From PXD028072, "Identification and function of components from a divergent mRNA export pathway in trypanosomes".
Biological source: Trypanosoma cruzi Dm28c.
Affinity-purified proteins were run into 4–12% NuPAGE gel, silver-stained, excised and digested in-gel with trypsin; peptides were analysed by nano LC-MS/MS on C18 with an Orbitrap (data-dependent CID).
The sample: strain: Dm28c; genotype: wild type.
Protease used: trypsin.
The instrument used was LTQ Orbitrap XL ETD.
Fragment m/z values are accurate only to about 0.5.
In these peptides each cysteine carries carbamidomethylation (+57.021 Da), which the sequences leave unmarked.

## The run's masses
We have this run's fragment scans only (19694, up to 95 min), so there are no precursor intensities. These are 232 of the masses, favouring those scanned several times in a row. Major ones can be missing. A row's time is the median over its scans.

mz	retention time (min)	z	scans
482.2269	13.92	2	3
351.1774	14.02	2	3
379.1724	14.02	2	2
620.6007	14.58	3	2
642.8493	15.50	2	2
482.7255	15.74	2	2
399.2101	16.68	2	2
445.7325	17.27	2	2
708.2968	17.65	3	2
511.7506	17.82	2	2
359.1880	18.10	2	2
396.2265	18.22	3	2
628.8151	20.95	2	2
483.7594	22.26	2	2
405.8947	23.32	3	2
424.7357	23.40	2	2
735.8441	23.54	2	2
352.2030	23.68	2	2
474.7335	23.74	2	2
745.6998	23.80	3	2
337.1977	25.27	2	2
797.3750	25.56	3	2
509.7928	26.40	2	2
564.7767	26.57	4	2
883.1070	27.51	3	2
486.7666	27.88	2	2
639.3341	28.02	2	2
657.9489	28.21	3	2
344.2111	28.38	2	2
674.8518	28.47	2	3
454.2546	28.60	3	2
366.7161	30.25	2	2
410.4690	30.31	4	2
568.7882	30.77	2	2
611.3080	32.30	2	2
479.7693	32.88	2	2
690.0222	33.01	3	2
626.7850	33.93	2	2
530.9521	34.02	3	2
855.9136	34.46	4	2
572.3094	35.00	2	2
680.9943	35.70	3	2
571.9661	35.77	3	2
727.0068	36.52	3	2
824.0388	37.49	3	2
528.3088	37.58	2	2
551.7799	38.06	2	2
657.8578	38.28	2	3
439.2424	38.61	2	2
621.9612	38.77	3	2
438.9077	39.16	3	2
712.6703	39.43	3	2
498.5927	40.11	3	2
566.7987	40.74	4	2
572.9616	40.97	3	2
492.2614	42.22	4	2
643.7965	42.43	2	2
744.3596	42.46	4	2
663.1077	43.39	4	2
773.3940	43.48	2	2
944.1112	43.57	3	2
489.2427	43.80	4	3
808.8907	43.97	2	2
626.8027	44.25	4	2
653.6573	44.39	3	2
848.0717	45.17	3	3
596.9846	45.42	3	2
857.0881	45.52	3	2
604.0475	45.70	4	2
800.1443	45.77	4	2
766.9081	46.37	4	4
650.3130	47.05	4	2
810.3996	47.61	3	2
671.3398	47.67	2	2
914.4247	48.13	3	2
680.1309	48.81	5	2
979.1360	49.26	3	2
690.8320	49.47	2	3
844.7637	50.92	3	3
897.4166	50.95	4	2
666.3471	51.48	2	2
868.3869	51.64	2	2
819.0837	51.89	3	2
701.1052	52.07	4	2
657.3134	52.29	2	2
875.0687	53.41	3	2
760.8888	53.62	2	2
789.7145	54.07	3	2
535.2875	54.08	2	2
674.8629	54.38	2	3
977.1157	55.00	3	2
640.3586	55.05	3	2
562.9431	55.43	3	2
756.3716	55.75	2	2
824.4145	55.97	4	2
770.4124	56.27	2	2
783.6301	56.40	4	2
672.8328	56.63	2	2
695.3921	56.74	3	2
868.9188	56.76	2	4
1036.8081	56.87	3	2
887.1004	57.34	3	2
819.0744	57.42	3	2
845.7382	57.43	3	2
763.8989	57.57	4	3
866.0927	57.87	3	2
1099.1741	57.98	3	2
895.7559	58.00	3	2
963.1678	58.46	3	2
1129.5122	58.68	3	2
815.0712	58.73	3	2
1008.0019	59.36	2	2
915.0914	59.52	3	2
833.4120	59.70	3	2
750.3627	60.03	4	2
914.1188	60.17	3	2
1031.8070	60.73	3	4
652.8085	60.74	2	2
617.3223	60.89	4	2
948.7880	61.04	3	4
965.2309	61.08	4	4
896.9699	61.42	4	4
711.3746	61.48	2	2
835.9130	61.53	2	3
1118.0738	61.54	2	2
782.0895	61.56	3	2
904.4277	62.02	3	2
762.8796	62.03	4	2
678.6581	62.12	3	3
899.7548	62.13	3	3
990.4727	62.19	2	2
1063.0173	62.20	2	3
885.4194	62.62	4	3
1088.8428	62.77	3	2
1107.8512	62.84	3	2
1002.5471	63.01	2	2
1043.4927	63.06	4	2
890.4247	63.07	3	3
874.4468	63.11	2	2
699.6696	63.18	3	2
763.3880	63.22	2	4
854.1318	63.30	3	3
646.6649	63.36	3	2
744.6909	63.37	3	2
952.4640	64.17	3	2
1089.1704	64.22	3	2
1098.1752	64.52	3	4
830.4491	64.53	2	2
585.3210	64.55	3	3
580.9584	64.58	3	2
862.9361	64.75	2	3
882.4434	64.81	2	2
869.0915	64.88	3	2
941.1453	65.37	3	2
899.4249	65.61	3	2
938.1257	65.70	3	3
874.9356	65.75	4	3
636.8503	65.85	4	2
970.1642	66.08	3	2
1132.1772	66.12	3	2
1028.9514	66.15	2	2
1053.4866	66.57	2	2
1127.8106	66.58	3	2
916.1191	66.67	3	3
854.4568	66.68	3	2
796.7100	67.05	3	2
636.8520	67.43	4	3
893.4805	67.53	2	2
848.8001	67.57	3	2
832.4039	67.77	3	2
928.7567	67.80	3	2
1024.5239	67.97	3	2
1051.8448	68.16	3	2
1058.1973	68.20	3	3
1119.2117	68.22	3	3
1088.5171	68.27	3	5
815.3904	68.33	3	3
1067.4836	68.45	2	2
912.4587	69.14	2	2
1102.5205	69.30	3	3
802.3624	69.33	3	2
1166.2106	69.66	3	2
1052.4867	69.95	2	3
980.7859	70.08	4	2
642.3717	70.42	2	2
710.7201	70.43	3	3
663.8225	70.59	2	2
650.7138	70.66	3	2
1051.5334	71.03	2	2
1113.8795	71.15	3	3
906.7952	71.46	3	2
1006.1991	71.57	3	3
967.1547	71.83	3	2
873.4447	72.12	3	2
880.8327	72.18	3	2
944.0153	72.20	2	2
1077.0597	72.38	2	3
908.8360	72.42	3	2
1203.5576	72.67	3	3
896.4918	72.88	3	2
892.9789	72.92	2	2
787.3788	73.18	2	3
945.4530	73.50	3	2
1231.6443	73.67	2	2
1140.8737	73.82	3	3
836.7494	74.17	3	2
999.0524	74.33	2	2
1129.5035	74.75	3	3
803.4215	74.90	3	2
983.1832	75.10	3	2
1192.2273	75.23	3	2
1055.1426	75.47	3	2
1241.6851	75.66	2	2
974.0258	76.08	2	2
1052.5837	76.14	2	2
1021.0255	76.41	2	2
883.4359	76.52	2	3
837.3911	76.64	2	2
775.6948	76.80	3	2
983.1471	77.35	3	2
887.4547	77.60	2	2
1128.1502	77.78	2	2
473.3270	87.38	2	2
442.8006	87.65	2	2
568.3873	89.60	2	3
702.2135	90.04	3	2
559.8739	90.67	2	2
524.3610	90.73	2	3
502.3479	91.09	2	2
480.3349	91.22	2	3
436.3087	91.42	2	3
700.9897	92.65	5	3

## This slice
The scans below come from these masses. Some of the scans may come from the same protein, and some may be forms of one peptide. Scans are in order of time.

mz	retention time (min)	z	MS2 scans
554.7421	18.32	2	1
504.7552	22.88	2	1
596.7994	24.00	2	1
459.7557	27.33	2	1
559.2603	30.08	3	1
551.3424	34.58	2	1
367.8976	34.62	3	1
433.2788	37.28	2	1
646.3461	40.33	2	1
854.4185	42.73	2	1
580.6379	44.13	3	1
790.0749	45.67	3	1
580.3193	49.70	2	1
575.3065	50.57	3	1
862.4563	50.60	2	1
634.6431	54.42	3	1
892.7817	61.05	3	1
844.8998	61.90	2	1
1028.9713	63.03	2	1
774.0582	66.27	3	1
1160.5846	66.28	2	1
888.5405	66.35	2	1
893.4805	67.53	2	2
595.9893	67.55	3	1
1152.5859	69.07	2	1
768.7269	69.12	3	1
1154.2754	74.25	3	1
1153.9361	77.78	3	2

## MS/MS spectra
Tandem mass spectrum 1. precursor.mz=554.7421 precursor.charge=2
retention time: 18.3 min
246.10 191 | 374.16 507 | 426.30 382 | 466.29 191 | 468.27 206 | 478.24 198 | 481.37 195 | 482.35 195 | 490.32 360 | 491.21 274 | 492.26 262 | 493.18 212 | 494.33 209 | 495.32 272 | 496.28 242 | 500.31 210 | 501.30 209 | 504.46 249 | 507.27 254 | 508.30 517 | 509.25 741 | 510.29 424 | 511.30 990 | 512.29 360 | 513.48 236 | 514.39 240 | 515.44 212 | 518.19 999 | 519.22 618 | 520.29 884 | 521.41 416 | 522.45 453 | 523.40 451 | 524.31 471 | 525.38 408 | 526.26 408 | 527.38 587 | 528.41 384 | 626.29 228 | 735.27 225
What each peak is:
y2	246.10
y3	374.16
y4	511.30
y5	626.29
b6	735.27
b4-NH3	466.29
y4 13C	512.29
Potential peptides:
  [-17.0265]-QQENDHQAR, 0.99
Source protein: Uncharacterized protein (TCDM_00468, V5BBR9)

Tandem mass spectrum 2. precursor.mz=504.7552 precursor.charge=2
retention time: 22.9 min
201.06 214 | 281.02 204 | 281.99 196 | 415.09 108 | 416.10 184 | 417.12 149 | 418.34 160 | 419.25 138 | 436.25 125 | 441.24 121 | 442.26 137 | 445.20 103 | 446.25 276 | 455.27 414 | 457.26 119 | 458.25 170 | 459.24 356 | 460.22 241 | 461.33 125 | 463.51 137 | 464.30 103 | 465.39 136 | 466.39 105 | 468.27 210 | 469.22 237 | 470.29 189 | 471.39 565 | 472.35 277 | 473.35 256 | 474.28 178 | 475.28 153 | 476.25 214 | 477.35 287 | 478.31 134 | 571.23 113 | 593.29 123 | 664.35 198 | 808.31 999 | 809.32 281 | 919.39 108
What each peak is:
y4	446.25
y5	593.29
y6	664.35
y8	808.31
y9^2+	455.27
b2	201.06
b5	416.10
y8 13C	809.32
Potential peptides:
  VTGSAM[+15.9949]AVEK, 0.99
Source protein: FLA1-binding protein (TCDM_03241, V5B409)

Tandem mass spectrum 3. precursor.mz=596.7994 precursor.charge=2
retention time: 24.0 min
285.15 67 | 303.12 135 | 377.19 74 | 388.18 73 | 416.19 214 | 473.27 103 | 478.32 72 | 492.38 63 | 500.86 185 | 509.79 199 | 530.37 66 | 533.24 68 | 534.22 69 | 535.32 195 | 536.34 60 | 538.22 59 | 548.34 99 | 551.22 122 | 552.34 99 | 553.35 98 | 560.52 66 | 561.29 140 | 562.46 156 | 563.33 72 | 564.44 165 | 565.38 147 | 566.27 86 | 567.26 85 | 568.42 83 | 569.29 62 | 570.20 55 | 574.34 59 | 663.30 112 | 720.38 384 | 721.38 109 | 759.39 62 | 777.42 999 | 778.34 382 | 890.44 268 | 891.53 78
What each peak is:
y3	377.19
y4	478.32
y5	535.32
y7	663.30
y8	720.38
y9	777.42
y10	890.44
y11^2+	509.79
b3	303.12
b4	416.19
b5	473.27
b6	530.37
y6-H2O	574.34
y9-H2O	759.39
y11-H2O^2+	500.86
b3-H2O	285.15
a4	388.18
y5 13C	536.34
y8 13C	721.38
y9 13C	778.34
y10 13C	891.53
Potential peptides:
  SSQIGGAGGTTTR, 0.99
Source protein: Uncharacterized protein (TCDM_00468, V5BBR9)

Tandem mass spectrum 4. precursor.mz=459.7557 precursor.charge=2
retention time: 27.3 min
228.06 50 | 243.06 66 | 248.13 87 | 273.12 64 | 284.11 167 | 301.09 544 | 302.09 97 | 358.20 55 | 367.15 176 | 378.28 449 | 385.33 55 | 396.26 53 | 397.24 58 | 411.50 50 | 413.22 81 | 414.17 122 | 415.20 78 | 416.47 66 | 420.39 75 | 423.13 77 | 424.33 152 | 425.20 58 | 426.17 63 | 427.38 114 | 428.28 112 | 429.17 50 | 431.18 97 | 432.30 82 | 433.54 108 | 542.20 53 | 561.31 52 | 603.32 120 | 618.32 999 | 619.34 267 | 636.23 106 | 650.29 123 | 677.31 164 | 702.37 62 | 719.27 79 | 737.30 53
What each peak is:
y2	248.13
y5	561.31
y6	618.32
y7^2+	378.28
b2	301.09
b3	358.20
y4-NH3	431.18
y7-H2O	737.30
a2	273.12
y6 13C	619.34
Potential peptides:
  YHGITVTK, 0.98
Source protein: FLA1-binding protein (TCDM_03241, V5B409)

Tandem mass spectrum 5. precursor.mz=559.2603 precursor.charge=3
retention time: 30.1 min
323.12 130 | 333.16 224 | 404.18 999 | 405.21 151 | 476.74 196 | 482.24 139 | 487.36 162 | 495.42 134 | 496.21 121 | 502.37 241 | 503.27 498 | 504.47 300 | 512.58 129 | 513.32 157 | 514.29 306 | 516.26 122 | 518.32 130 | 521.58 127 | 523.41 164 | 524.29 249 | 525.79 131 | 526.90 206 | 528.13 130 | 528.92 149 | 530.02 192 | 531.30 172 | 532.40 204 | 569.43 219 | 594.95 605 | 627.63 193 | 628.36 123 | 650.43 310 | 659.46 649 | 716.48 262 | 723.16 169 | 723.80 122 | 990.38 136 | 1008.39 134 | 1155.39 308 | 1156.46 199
What each peak is:
y3	333.16
y4	404.18
y5	503.27
y6	650.43
y9^2+	502.37
y11^2+	594.95
y12^2+	659.46
y13^2+	723.16
y10-H2O^2+	528.92
b9-H2O	1008.39
y4 13C	405.21
Potential peptides:
  ETQENAHESFVASAR, 0.99
Source protein: Uncharacterized protein (TCDM_00468, V5BBR9)

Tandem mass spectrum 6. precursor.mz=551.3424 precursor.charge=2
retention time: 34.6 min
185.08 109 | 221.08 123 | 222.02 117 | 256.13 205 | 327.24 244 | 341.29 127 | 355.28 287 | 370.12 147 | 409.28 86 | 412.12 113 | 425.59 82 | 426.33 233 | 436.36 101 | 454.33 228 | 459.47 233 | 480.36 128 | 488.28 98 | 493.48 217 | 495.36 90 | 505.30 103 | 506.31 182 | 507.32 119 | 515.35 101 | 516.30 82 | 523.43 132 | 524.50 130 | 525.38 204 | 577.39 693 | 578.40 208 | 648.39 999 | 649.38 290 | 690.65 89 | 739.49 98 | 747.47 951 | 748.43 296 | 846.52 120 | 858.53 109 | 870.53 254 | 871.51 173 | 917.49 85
What each peak is:
y4	480.36
y5	577.39
y6	648.39
y7	747.47
y8	846.52
y9	917.49
y9^2+	459.47
b2	185.08
b3	256.13
b4	355.28
b5	454.33
b6	525.38
b9	858.53
b5-H2O	436.36
a4	327.24
a5	426.33
y5 13C	578.40
y6 13C	649.38
y7 13C	748.43
Potential peptides:
  LAAVVAPVHPK, 0.99
Source protein: FLA1-binding protein (TCDM_03241, V5B409)

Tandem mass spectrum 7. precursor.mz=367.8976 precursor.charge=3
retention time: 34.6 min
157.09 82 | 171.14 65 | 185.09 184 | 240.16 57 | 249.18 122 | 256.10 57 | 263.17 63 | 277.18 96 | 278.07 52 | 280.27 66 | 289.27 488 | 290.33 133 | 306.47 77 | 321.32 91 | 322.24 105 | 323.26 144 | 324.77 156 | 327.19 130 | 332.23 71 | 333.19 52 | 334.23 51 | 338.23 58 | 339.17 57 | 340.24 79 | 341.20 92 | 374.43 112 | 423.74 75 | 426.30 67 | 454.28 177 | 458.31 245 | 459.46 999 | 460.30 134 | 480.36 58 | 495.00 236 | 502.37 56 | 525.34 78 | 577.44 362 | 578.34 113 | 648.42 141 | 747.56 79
The same neutral mass as scan 6, at another charge and at about the same time. Recurring here: scan 6's b3, b5, b6, y4, y5, y6, y7 and y9^2+.
What each peak is:
y4	480.36
y5	577.44
y5^2+	289.27
y6	648.42
y6^2+	324.77
y7	747.56
y7^2+	374.43
y8^2+	423.74
y9^2+	459.46
y10^2+	495.00
b2	185.09
b3	256.10
b5	454.28
b6	525.34
b6^2+	263.17
a2	157.09
y5 13C	578.34
Potential peptides:
  LAAVVAPVHPK, 0.99
Source protein: FLA1-binding protein (TCDM_03241, V5B409)

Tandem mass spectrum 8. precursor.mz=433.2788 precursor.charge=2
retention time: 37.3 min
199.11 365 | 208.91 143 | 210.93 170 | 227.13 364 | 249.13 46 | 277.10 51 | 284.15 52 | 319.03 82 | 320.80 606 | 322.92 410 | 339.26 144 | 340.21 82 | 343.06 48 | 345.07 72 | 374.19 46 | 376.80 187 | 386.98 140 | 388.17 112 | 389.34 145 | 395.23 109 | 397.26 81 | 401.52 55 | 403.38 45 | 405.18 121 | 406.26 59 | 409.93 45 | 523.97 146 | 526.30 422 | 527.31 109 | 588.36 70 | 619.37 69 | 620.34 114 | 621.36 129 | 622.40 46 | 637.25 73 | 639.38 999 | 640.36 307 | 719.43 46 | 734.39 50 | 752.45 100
What each peak is:
y2	284.15
y4	526.30
y5	639.38
y6	752.45
y6^2+	376.80
b2	227.13
b3	340.21
b6	719.43
y3-H2O	395.23
y5-H2O	621.36
y6-H2O	734.39
a2	199.11
y4 13C	527.31
y5 13C	640.36
Potential peptides:
  LLILEHK, 0.85
  none of these, 0.15
Source protein: Uncharacterized protein (TCDM_00468, V5BBR9)

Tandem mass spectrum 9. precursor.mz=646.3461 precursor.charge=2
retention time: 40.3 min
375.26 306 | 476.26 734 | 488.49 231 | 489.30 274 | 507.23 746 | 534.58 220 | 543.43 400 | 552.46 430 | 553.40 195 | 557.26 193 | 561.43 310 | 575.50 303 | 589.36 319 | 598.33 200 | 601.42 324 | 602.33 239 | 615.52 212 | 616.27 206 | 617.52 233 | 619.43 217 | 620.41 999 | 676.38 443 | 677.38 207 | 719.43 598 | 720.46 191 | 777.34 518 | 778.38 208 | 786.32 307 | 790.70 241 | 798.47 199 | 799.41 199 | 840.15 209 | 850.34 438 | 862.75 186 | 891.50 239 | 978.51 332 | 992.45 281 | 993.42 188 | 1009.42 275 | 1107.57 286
What each peak is:
y3	375.26
y4	476.26
y5	589.36
y6	676.38
y7	777.34
y8	891.50
y9	992.45
y10^2+	561.43
b6-H2O	598.33
b8-H2O	798.47
b8-NH3	799.41
y6 13C	677.38
y7 13C	778.38
y9 13C	993.42
Potential peptides:
  AVETNTSLTSLR, 0.99
Source protein: Uncharacterized protein (ECC02_009779, A0A7J6XSC0)

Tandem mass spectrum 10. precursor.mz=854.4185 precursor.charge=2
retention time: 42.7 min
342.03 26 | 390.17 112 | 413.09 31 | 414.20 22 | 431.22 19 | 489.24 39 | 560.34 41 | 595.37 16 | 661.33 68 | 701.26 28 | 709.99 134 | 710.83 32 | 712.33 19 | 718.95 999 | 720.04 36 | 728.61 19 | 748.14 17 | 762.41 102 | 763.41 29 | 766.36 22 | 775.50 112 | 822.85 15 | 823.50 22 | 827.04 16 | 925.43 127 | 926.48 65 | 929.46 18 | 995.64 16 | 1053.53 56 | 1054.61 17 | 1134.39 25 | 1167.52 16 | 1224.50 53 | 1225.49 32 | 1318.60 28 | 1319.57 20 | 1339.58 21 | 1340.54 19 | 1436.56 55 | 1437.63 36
What each peak is:
y4	390.17
y5	489.24
y6	560.34
y7	661.33
y8	762.41
y9	925.43
y10	1053.53
y12	1224.50
y13	1339.58
y14	1436.56
y14^2+	718.95
y15^2+	775.50
b13	1318.60
y14-H2O^2+	709.99
y8 13C	763.41
y9 13C	926.48
y10 13C	1054.61
y12 13C	1225.49
b13 13C	1319.57
y13 13C	1340.54
y14 13C	1437.63
Potential peptides:
  TGLPDGNQYTTAVGGTR, 0.99
Source protein: Uncharacterized protein (TCDM_00468, V5BBR9)

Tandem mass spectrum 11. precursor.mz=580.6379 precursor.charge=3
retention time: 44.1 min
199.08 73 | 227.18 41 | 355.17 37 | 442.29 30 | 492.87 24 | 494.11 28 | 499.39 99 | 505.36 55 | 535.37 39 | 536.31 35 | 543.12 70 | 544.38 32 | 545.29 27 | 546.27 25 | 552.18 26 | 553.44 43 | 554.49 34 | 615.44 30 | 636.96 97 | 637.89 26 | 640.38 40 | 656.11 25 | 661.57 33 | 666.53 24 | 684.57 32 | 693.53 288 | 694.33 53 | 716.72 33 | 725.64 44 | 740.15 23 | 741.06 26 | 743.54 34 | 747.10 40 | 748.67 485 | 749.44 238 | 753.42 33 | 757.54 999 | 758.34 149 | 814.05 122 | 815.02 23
What each peak is:
y5	640.38
y6	753.42
y10^2+	636.96
y11^2+	693.53
y12^2+	757.54
y13^2+	814.05
b2	227.18
b3	355.17
b5	615.44
b12^2+	741.06
y12-H2O^3+	499.39
Potential peptides:
  IIQLM[+15.9949]NEELNEHLK, 0.99
Source protein: FLA1-binding protein (TCDM_03241, V5B409)

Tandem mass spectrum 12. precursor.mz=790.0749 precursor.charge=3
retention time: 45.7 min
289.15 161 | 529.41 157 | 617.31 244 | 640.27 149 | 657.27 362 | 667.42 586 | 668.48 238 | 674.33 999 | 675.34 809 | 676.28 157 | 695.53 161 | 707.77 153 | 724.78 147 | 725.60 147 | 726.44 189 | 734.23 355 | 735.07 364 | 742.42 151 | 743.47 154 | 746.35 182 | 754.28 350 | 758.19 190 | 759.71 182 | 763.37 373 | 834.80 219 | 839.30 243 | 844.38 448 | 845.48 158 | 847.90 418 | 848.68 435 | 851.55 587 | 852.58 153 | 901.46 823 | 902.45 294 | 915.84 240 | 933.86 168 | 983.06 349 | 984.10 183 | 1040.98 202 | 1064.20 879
What each peak is:
y2	289.15
y5	617.31
y6	674.33
y8	844.38
y9	901.46
y11^2+	529.41
y17^2+	851.55
y21^2+	1064.20
b6	667.42
b14^2+	734.23
b15^2+	763.37
b17^2+	847.90
b19^2+	933.86
b20^2+	983.06
b21^2+	1040.98
y6-NH3	657.27
b14-H2O^2+	725.60
b6 13C	668.48
y8 13C	845.48
y9 13C	902.45
Potential peptides:
  KIQPSIPEDTTTGVGGLGNVDNR, 0.90
Source protein: Uncharacterized protein (TCDM_00468, V5BBR9)

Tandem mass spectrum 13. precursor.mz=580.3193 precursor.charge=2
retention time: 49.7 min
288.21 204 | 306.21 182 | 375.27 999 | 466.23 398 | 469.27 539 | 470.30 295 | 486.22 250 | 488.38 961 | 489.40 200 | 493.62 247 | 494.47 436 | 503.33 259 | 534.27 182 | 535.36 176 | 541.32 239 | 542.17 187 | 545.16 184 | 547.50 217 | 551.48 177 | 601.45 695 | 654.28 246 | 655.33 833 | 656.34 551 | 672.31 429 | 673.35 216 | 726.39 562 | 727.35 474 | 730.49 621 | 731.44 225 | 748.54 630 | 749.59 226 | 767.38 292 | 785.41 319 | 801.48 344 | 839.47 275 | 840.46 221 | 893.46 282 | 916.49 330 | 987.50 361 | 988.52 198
What each peak is:
y2	288.21
y3	375.27
y4	488.38
y5	601.45
y6	730.49
y7	801.48
y8	916.49
y9	987.50
y9^2+	494.47
b7	672.31
b8	785.41
b6-H2O	541.32
b7-H2O	654.28
b8-H2O	767.38
y4 13C	489.40
b7 13C	673.35
y6 13C	731.44
y9 13C	988.52
Potential peptides:
  ATADAEILSLR, 0.99
Source protein: Uncharacterized protein (TCDM_00468, V5BBR9)

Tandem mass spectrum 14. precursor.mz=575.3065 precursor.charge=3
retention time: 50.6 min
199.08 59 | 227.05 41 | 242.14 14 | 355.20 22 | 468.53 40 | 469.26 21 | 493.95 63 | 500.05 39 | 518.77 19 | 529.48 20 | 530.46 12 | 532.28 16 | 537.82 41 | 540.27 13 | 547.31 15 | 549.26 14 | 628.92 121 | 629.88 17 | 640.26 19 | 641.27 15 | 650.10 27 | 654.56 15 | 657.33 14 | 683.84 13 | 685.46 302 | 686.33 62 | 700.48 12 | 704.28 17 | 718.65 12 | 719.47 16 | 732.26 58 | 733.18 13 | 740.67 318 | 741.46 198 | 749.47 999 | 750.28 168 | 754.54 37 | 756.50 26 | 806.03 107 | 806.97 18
Against scan 11, the neutral mass is about 15.99 Da lighter. The peaks in common include scan 11's b2 and b3. Shifted by that mass, divided by the ion's charge: scan 11's y10^2+ to 628.92, y11^2+ to 685.46, y12^2+ to 749.47, y13^2+ to 806.03.
What each peak is:
y10^2+	628.92
y11^2+	685.46
y12^2+	749.47
y12^3+	500.05
y13^2+	806.03
y13^3+	537.82
b2	227.05
b3	355.20
y12-H2O^2+ or y12-NH3^2+	740.67
Potential peptides:
  IIQLMNEELNEHLK, 0.99
Source protein: FLA1-binding protein (TCDM_03241, V5B409)

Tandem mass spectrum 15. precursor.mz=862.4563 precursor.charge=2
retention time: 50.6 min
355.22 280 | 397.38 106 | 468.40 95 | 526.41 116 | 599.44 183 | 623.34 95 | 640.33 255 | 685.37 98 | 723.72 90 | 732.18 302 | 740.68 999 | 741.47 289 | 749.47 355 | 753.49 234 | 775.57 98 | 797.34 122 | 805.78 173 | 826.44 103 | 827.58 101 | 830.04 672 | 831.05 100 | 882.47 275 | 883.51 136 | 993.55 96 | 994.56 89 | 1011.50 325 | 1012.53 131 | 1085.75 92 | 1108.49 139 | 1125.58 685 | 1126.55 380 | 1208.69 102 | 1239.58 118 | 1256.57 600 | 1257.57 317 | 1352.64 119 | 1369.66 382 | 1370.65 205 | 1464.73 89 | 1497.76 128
Compared with scan 11, this peptide measures about 15.99 Da lighter. The peaks in common include that scan's b3, y5 and y6. Shifted by that mass, divided by the ion's charge: scan 11's b5 to 599.44, y12^2+ to 749.47.
What each peak is:
y3	397.38
y4	526.41
y5	640.33
y6	753.49
y7	882.47
y8	1011.50
y9	1125.58
y10	1256.57
y11	1369.66
y12	1497.76
y12^2+	749.47
b3	355.22
b4	468.40
b5	599.44
b12	1464.73
y5-NH3	623.34
y8-H2O	993.55
y9-NH3	1108.49
y10-NH3	1239.58
y11-NH3	1352.64
a6 or y11^2+	685.37
y7 13C	883.51
y8 13C	1012.53
y9 13C	1126.55
y10 13C	1257.57
y11 13C	1370.65
Potential peptides:
  IIQLMNEELNEHLK, 0.99
Source protein: FLA1-binding protein (TCDM_03241, V5B409)

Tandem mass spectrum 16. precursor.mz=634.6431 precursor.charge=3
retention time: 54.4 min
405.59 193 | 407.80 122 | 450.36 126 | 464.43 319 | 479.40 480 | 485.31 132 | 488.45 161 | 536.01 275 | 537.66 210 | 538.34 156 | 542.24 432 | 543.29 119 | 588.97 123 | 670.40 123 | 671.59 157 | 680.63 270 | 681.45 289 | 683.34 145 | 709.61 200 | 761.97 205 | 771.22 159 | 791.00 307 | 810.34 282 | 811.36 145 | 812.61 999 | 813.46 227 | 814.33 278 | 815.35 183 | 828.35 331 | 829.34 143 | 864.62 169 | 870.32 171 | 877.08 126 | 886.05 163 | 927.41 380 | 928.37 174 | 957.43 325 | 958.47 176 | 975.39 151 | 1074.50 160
What each peak is:
y3	485.31
y4	542.24
y5	670.40
y6	771.22
y7	828.35
y8	975.39
y8^2+	488.45
b7	814.33
b7^2+	407.80
b8	927.41
b8^2+	464.43
b9	1074.50
b9^2+	537.66
b13^2+	709.61
b14^2+	791.00
b15^2+	864.62
y7-H2O	810.34
y8-H2O^2+	479.40
y4 13C	543.29
y7-H2O 13C	811.36
b7 13C	815.35
y7 13C	829.34
b8 13C	928.37
Potential peptides:
  GRNEDELLFGTQGYFR, 0.99
Source protein: FLA1-binding protein (TCDM_03241, V5B409)

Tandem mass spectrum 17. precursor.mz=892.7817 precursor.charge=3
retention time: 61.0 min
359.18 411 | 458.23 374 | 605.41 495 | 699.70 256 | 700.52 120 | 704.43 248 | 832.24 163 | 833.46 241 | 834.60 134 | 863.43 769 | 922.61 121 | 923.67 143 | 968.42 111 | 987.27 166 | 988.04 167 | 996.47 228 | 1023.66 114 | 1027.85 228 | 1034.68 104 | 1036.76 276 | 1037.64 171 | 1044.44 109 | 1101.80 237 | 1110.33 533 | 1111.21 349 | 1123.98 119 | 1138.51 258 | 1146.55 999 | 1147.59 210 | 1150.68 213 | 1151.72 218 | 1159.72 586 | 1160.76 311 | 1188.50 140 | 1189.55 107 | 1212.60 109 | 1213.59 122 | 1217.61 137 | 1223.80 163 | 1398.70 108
What each peak is:
y3	359.18
y4	458.23
y5	605.41
y6	704.43
y7	833.46
y8	996.47
y10	1212.60
y17^2+	1023.66
y19^2+	1123.98
b16^2+	922.61
b17^2+	987.27
b18^2+	1036.76
b19^2+	1110.33
b20^2+	1159.72
b20-H2O^2+	1150.68
b18-H2O^2+ or b18-NH3^2+	1027.85
y21^2+ or b11	1223.80
y7 13C	834.60
Potential peptides:
  TETVISHPPFNIQSEYEVFVPSR, 0.90
Source protein: FLA1-binding protein (TCDM_03241, V5B409)

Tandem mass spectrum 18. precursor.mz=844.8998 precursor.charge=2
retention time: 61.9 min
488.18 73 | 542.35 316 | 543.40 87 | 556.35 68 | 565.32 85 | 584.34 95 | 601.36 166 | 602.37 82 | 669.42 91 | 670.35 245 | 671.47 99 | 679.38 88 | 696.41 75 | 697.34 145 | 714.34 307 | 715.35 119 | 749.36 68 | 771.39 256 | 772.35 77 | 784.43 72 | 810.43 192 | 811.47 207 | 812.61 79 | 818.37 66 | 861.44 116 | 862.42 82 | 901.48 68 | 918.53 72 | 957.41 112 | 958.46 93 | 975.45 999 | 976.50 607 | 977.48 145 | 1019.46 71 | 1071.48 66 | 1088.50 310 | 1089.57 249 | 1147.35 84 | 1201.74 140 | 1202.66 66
Compared with scan 16, this peptide measures about 213.12 Da lighter. Recurring here: that scan's y4, y5, y6 and y8. Shifted by that mass: that scan's b8 to 714.34 (b6 here), b9 to 861.44 (b7 here).
What each peak is:
y4	542.35
y5	670.35
y6	771.39
y8	975.45
y9	1088.50
y10	1201.74
b4	488.18
b6	714.34
b7	861.44
b8	918.53
b9	1019.46
y7-H2O	810.43
y7-NH3	811.47
y8-H2O	957.41
y9-NH3	1071.48
b5-NH3	584.34
b6-H2O	696.41
b6-NH3	697.34
b8-NH3	901.48
b5 or y10^2+	601.36
y4 13C	543.40
y5 13C	671.47
b6 13C	715.35
y6 13C	772.35
y7-NH3 13C	812.61
b7 13C	862.42
y8 13C	976.50
y9 13C	1089.57
y10 13C	1202.66
Potential peptides:
  NEDELLFGTQGYFR, 0.99
Source protein: FLA1-binding protein (TCDM_03241, V5B409)

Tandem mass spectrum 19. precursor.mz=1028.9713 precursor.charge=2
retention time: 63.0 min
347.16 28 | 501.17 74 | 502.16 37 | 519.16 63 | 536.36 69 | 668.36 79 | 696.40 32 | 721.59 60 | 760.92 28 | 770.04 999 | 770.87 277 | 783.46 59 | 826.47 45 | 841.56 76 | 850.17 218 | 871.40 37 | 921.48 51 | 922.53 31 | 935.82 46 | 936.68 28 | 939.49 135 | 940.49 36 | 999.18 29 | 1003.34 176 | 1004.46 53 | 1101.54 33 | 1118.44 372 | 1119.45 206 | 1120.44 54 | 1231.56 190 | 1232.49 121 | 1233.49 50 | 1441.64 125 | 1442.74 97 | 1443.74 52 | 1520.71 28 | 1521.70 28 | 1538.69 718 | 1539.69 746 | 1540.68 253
What each peak is:
y5	668.36
y6	783.46
y8	1003.34
y9	1118.44
y10	1231.56
y12	1441.64
y12^2+	721.59
y13	1538.69
y13^2+	770.04
y14^2+	850.17
y16^2+	935.82
b5	519.16
b8	826.47
b9	939.49
y9-NH3	1101.54
y13-H2O	1520.71
y13-H2O^2+	760.92
b5-H2O	501.17
b9-H2O	921.48
b9-H2O 13C	922.53
b9 13C	940.49
y8 13C	1004.46
y9 13C	1119.45
y10 13C	1232.49
y12 13C	1442.74
y13 13C	1539.69
Potential peptides:
  ADATCPPLIDGYDFTLCK, 0.99
Source protein: FLA1-binding protein (TCDM_03241, V5B409)

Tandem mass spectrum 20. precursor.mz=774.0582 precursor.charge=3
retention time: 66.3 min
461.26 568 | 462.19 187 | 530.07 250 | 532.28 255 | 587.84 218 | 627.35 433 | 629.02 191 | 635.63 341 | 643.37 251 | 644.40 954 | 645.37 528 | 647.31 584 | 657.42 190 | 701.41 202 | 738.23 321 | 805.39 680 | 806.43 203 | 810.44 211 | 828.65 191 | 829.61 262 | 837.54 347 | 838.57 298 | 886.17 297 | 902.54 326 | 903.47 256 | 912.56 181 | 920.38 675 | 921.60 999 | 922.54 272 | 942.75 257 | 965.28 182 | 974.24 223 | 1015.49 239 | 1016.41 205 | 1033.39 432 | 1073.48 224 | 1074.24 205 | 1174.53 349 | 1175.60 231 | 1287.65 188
What each peak is:
y4	461.26
y5	647.31
y7	805.39
y8	920.38
y9	1033.39
b5	532.28
b12	1174.53
b12^2+	587.84
b13	1287.65
b13^2+	644.40
b17^2+	837.54
b19^2+	974.24
b21^2+	1073.48
y9-H2O	1015.49
y11-H2O^2+	629.02
y16-H2O^2+	829.61
y17-H2O^2+	886.17
b6-H2O	627.35
b17-H2O^2+	828.65
b18-H2O^2+	921.60
y4 13C	462.19
y7 13C	806.43
b12 13C	1175.60
Potential peptides:
  M[+15.9949]TGILIGDGTAQILDGTWSQAR, 0.90
Source protein: FLA1-binding protein (TCDM_03241, V5B409)

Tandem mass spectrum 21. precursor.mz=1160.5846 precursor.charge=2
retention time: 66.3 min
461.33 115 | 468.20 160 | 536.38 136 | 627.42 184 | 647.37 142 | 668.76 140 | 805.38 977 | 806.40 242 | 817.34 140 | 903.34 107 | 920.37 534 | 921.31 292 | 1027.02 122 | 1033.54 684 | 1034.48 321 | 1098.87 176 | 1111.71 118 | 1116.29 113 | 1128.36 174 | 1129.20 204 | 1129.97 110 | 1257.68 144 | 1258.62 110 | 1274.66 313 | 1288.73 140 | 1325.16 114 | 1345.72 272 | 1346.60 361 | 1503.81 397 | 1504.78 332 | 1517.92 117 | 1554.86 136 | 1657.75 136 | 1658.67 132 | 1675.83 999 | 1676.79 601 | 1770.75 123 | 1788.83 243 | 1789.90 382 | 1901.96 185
The same neutral mass as scan 20, in a different charge state and at about the same time. Recurring here: scan 20's y4, y5, y7, y8 and y9.
What each peak is:
y4	461.33
y5	647.37
y7	805.38
y8	920.37
y9	1033.54
y11	1274.66
y12	1345.72
y14	1503.81
y16	1675.83
y17	1788.83
y18	1901.96
b8	817.34
y8-NH3	903.34
y11-NH3	1257.68
y16-H2O	1657.75
b6-H2O	627.42
b16-H2O	1554.86
y7 13C	806.40
y8 13C	921.31
y9 13C	1034.48
y11-NH3 13C	1258.62
y14 13C	1504.78
y16-H2O 13C	1658.67
y16 13C	1676.79
Potential peptides:
  M[+15.9949]TGILIGDGTAQILDGTWSQAR, 0.99
Source protein: FLA1-binding protein (TCDM_03241, V5B409)

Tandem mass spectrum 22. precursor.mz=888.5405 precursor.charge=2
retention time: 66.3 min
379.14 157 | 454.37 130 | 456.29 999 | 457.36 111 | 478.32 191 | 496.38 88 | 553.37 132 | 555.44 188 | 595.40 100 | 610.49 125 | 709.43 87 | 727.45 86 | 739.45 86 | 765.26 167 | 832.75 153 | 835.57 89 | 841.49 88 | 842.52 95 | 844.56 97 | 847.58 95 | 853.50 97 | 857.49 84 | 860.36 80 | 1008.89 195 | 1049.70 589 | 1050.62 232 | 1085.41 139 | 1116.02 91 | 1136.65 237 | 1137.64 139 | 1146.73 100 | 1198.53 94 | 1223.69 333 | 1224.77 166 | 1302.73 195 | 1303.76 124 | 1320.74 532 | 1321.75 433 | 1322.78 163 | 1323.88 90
What each peak is:
y4	456.29
y5	555.44
y7	739.45
y8	853.50
y10	1049.70
y11	1136.65
y12	1223.69
y13	1322.78
b5	454.37
b6	553.37
b8	727.45
b14	1320.74
y8-H2O	835.57
b8-H2O	709.43
b14-H2O	1302.73
y4 13C	457.36
y10 13C	1050.62
y11 13C	1137.64
y12 13C	1224.77
b14 13C	1321.75
y13 13C	1323.88
Potential peptides:
  AIIGVVSSPVNALVPIAR, 0.90
Source protein: Malate dehydrogenase (TCDM_04024, V5BRQ9)

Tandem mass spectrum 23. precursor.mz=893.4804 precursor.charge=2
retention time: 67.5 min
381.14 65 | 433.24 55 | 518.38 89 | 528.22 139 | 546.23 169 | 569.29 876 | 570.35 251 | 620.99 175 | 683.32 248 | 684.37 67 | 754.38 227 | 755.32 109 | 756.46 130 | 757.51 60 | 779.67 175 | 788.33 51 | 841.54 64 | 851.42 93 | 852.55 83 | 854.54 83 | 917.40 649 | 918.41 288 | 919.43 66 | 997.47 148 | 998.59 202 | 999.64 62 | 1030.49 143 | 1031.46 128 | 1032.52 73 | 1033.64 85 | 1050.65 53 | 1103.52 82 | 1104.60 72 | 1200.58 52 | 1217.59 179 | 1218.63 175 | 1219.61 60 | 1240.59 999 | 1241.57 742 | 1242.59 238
What each peak is:
y5	569.29
y6	683.32
y7	754.38
y8	917.40
y9	1030.49
y11	1240.59
y11^2+	620.99
y14^2+	779.67
b5	546.23
b7	756.46
b9	1032.52
b10	1103.52
b11	1217.59
b4-H2O	381.14
b5-H2O	528.22
b8-H2O	851.42
b11-NH3	1200.58
a8	841.54
y5 13C	570.35
y6 13C	684.37
y7 13C	755.32
b7 13C	757.51
y8 13C	918.41
b10 13C	1104.60
y11 13C	1241.57
Potential peptides:
  EVLGFPLIYANPPEAR, 0.90
Source protein: FLA1-binding protein (TCDM_03241, V5B409)

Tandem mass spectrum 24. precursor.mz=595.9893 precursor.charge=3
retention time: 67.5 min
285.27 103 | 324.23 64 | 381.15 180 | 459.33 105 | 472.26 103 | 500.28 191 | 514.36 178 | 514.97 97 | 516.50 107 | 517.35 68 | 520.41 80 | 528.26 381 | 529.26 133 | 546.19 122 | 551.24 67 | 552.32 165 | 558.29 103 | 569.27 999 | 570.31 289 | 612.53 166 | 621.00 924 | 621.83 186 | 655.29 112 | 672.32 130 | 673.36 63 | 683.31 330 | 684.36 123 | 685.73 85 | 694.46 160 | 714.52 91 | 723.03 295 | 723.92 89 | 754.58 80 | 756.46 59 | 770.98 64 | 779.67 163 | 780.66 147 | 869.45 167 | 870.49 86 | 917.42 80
Same neutral mass as scan 23, at another charge and at about the same time. Shared peaks include scan 23's b5, b7, y5, y6, y8, y11^2+ and y14^2+.
What each peak is:
y4	472.26
y5	569.27
y5^2+	285.27
y6	683.31
y8	917.42
y8^2+	459.33
y11^2+	621.00
y12^2+	694.46
y13^2+	723.03
y14^2+	779.67
b5	546.19
b7	756.46
b8	869.45
y5-H2O	551.24
b3-H2O	324.23
b4-H2O	381.15
b5-H2O	528.26
b10^2+ or y5-NH3	552.32
b5-H2O 13C	529.26
y5 13C	570.31
y6 13C	684.36
b8 13C	870.49
Potential peptides:
  EVLGFPLIYANPPEAR, 0.99
Source protein: FLA1-binding protein (TCDM_03241, V5B409)

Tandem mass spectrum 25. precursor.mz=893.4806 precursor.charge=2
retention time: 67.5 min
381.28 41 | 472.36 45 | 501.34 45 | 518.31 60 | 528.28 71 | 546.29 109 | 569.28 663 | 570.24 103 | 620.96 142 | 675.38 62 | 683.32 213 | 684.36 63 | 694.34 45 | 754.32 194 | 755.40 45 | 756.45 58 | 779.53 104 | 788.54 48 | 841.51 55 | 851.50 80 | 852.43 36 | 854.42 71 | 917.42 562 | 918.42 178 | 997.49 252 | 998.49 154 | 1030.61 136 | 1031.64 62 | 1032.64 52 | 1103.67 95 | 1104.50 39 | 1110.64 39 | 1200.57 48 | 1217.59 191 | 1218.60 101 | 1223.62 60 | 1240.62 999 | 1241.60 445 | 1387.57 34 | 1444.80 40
Same precursor as scan 23 and at about the same time. Recurring here: that scan's y5, y6, y7, y8, y9, y11, y11^2+ and y14^2+.
What each peak is:
y4	472.36
y5	569.28
y6	683.32
y7	754.32
y8	917.42
y9	1030.61
y11	1240.62
y11^2+	620.96
y12	1387.57
y12^2+	694.34
y13	1444.80
y14^2+	779.53
b5	546.29
b7	756.45
b10	1103.67
b11	1217.59
y11-NH3	1223.62
b4-H2O	381.28
b5-H2O	528.28
b8-H2O	851.50
b11-NH3	1200.57
a5	518.31
a8	841.51
y5 13C	570.24
y6 13C	684.36
y7 13C	755.40
b8-H2O 13C	852.43
y8 13C	918.42
y9 13C	1031.64
b10 13C	1104.50
b11 13C	1218.60
y11 13C	1241.60
Potential peptides:
  EVLGFPLIYANPPEAR, 0.99
Source protein: FLA1-binding protein (TCDM_03241, V5B409)

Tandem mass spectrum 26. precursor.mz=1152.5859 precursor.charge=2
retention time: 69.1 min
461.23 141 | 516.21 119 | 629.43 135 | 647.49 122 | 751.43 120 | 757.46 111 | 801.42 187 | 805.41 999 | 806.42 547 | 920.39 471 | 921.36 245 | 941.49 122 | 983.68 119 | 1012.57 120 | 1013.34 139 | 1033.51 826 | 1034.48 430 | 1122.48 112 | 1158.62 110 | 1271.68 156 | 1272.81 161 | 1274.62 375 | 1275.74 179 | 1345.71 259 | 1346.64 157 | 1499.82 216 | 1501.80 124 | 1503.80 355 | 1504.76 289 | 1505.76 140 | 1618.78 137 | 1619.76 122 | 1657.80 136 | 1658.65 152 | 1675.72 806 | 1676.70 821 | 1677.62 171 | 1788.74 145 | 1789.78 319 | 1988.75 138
Compared with scan 20, this peptide measures about 16.00 Da lighter. The peaks in common include that scan's y4, y5, y7, y8 and y9. Moved by the same mass: that scan's b5 to 516.21, b12 to 1158.62, b13 to 1271.68.
What each peak is:
y4	461.23
y5	647.49
y7	805.41
y8	920.39
y9	1033.51
y11	1274.62
y12	1345.71
y14	1503.80
y15	1618.78
y16	1675.72
y17	1788.74
b5	516.21
b6	629.43
b8	801.42
b12	1158.62
b13	1271.68
b15	1499.82
b10-H2O	941.49
b11-H2O	1012.57
b17 or y16-H2O	1657.80
y7 13C	806.42
y8 13C	921.36
y9 13C	1034.48
y11 13C	1275.74
y12 13C	1346.64
y14 13C	1504.76
y15 13C	1619.76
y16 13C	1676.70
Potential peptides:
  MTGILIGDGTAQILDGTWSQAR, 0.99
Source protein: FLA1-binding protein (TCDM_03241, V5B409)

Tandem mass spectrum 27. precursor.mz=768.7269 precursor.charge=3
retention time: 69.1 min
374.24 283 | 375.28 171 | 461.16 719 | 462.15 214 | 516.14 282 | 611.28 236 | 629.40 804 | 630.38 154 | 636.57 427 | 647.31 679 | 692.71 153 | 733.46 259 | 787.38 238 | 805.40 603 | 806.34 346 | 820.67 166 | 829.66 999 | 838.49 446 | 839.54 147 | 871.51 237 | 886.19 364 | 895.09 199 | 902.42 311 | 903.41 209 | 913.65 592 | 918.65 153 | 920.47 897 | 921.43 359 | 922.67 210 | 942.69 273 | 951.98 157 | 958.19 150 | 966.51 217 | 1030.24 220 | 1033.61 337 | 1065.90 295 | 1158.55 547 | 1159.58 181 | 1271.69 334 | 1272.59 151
Same neutral mass as scan 26, in a different charge state and at about the same time. Recurring here: that scan's b6, b12, b13, y4, y5, y7, y8 and y9.
What each peak is:
y3	374.24
y4	461.16
y5	647.31
y7	805.40
y8	920.47
y9	1033.61
y16^2+	838.49
y17^2+	895.09
y18^2+	951.98
b6	629.40
b12	1158.55
b13	1271.69
b13^2+	636.57
b14^2+	692.71
b17^2+	829.66
b20^2+	1030.24
b21^2+	1065.90
y7-H2O	787.38
y8-H2O	902.42
y18-H2O^2+	942.69
b6-H2O	611.28
b17-H2O^2+	820.67
b18-H2O^2+	913.65
b11^2+ or b5	516.14
y4 13C	462.15
b6 13C	630.38
y7 13C	806.34
y8 13C	921.43
b12 13C	1159.58
b13 13C	1272.59
Potential peptides:
  MTGILIGDGTAQILDGTWSQAR, 0.99
Source protein: FLA1-binding protein (TCDM_03241, V5B409)

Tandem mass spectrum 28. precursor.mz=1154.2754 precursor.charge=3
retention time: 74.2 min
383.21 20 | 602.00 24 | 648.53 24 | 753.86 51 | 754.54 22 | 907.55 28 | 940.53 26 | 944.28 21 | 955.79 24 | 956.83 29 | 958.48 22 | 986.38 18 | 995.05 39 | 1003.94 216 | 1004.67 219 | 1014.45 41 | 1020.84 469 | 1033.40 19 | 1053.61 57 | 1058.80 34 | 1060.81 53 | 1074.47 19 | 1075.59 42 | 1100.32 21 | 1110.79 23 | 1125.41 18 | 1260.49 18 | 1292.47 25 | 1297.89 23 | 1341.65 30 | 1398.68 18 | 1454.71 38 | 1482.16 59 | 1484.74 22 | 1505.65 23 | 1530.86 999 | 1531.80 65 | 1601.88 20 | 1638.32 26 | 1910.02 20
What each peak is:
y13^2+	753.86
y16^2+	907.55
y18^2+	1004.67
y22^2+	1292.47
y23^2+	1341.65
y26^2+	1482.16
y27^2+	1530.86
y27^3+	1020.84
y28^3+	1058.80
y29^2+	1638.32
b4-H2O	383.21
Potential peptides:
  SVTLPPAIVWM[+15.9949]ELPPPPLPIGYPDDN[+0.9840]EVMKK, 0.85
  none of these, 0.15
Source protein: FLA1-binding protein (TCDM_03241, V5B409)

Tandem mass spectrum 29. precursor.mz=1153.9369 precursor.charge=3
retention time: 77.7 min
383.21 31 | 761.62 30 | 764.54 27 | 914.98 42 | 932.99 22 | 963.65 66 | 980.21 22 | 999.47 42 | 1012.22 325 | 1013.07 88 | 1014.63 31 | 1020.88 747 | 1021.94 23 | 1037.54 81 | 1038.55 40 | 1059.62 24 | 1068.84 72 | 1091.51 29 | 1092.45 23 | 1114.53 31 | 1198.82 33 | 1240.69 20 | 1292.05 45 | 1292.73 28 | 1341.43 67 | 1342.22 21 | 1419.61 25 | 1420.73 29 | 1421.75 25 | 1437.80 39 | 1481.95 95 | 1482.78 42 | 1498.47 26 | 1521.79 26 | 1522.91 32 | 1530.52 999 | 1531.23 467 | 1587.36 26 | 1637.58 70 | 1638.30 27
Against scan 28, this peptide measures about 1.02 Da lighter. Shared peaks include that scan's y23^2+, y26^2+, y27^2+ and y27^3+.
What each peak is:
y6	764.54
y9	1091.51
y13	1521.79
y16^2+	914.98
y17^2+	963.65
y18^2+	1012.22
y19^2+	1068.84
y21^2+	1198.82
y23^2+	1341.43
y26^2+	1481.95
y27^2+	1530.52
y27^3+	1020.88
y29^2+	1637.58
b13	1437.80
y19-H2O^2+	1059.62
y9 13C	1092.45
Potential peptides:
  SVTLPPAIVWMELPPPPLPIGYPDDNEVM[+15.9949]KK, 0.90
Source protein: FLA1-binding protein (TCDM_03241, V5B409)

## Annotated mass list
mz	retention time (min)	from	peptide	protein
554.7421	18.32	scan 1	[-17.0265]-QQENDHQAR	Uncharacterized protein (V5BBR9)
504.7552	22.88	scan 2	VTGSAM[+15.9949]AVEK	FLA1-binding protein (V5B409)
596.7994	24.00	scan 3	SSQIGGAGGTTTR	Uncharacterized protein (V5BBR9)
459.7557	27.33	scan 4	YHGITVTK	FLA1-binding protein (V5B409)
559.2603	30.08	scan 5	ETQENAHESFVASAR	Uncharacterized protein (V5BBR9)
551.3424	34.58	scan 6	LAAVVAPVHPK	FLA1-binding protein (V5B409)
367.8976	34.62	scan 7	LAAVVAPVHPK	FLA1-binding protein (V5B409)
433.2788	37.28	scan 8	LLILEHK	Uncharacterized protein (V5BBR9)
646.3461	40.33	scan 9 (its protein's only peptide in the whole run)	AVETNTSLTSLR	Uncharacterized protein (A0A7J6XSC0) (rests on one peptide)
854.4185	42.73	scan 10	TGLPDGNQYTTAVGGTR	Uncharacterized protein (V5BBR9)
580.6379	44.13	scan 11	IIQLM[+15.9949]NEELNEHLK	FLA1-binding protein (V5B409)
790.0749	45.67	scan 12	KIQPSIPEDTTTGVGGLGNVDNR	Uncharacterized protein (V5BBR9)
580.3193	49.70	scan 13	ATADAEILSLR	Uncharacterized protein (V5BBR9)
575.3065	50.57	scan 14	IIQLMNEELNEHLK	FLA1-binding protein (V5B409)
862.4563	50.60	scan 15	IIQLMNEELNEHLK	FLA1-binding protein (V5B409)
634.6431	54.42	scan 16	GRNEDELLFGTQGYFR	FLA1-binding protein (V5B409)
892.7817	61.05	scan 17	TETVISHPPFNIQSEYEVFVPSR	FLA1-binding protein (V5B409)
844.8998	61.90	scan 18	NEDELLFGTQGYFR	FLA1-binding protein (V5B409)
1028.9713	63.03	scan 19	ADATCPPLIDGYDFTLCK	FLA1-binding protein (V5B409)
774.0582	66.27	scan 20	M[+15.9949]TGILIGDGTAQILDGTWSQAR	FLA1-binding protein (V5B409)
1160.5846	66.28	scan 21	M[+15.9949]TGILIGDGTAQILDGTWSQAR	FLA1-binding protein (V5B409)
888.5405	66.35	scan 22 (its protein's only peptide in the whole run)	AIIGVVSSPVNALVPIAR	Malate dehydrogenase (V5BRQ9) (rests on one peptide)
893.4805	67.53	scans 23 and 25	EVLGFPLIYANPPEAR	FLA1-binding protein (V5B409)
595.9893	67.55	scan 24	EVLGFPLIYANPPEAR	FLA1-binding protein (V5B409)
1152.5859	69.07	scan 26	MTGILIGDGTAQILDGTWSQAR	FLA1-binding protein (V5B409)
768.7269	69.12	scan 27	MTGILIGDGTAQILDGTWSQAR	FLA1-binding protein (V5B409)
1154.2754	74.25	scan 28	SVTLPPAIVWM[+15.9949]ELPPPPLPIGYPDDN[+0.9840]EVMKK	FLA1-binding protein (V5B409)
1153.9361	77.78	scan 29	SVTLPPAIVWMELPPPPLPIGYPDDNEVM[+15.9949]KK	FLA1-binding protein (V5B409)

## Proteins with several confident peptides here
- Scans 1, 3, 5, 8, 10, 12 and 13: 7 peptides of Uncharacterized protein (TCDM_00468, V5BBR9). These scans cover residues 94-110, 143-149, 154-164, 205-219, 241-253, 293-315 and 363-371 of its 389 residues.
- Scans 2, 4, 6, 7, 11, 14, 15, 16, 17, 18, 19, 20, 21, 23, 24, 25, 26, 27, 28 and 29: 11 peptides of FLA1-binding protein (TCDM_03241, V5B409). These scans cover residues 64-79, 87-108, 201-208, 262-271, 276-293, 316-360, 451-466, 581-603 and 672-682 of its 712 residues.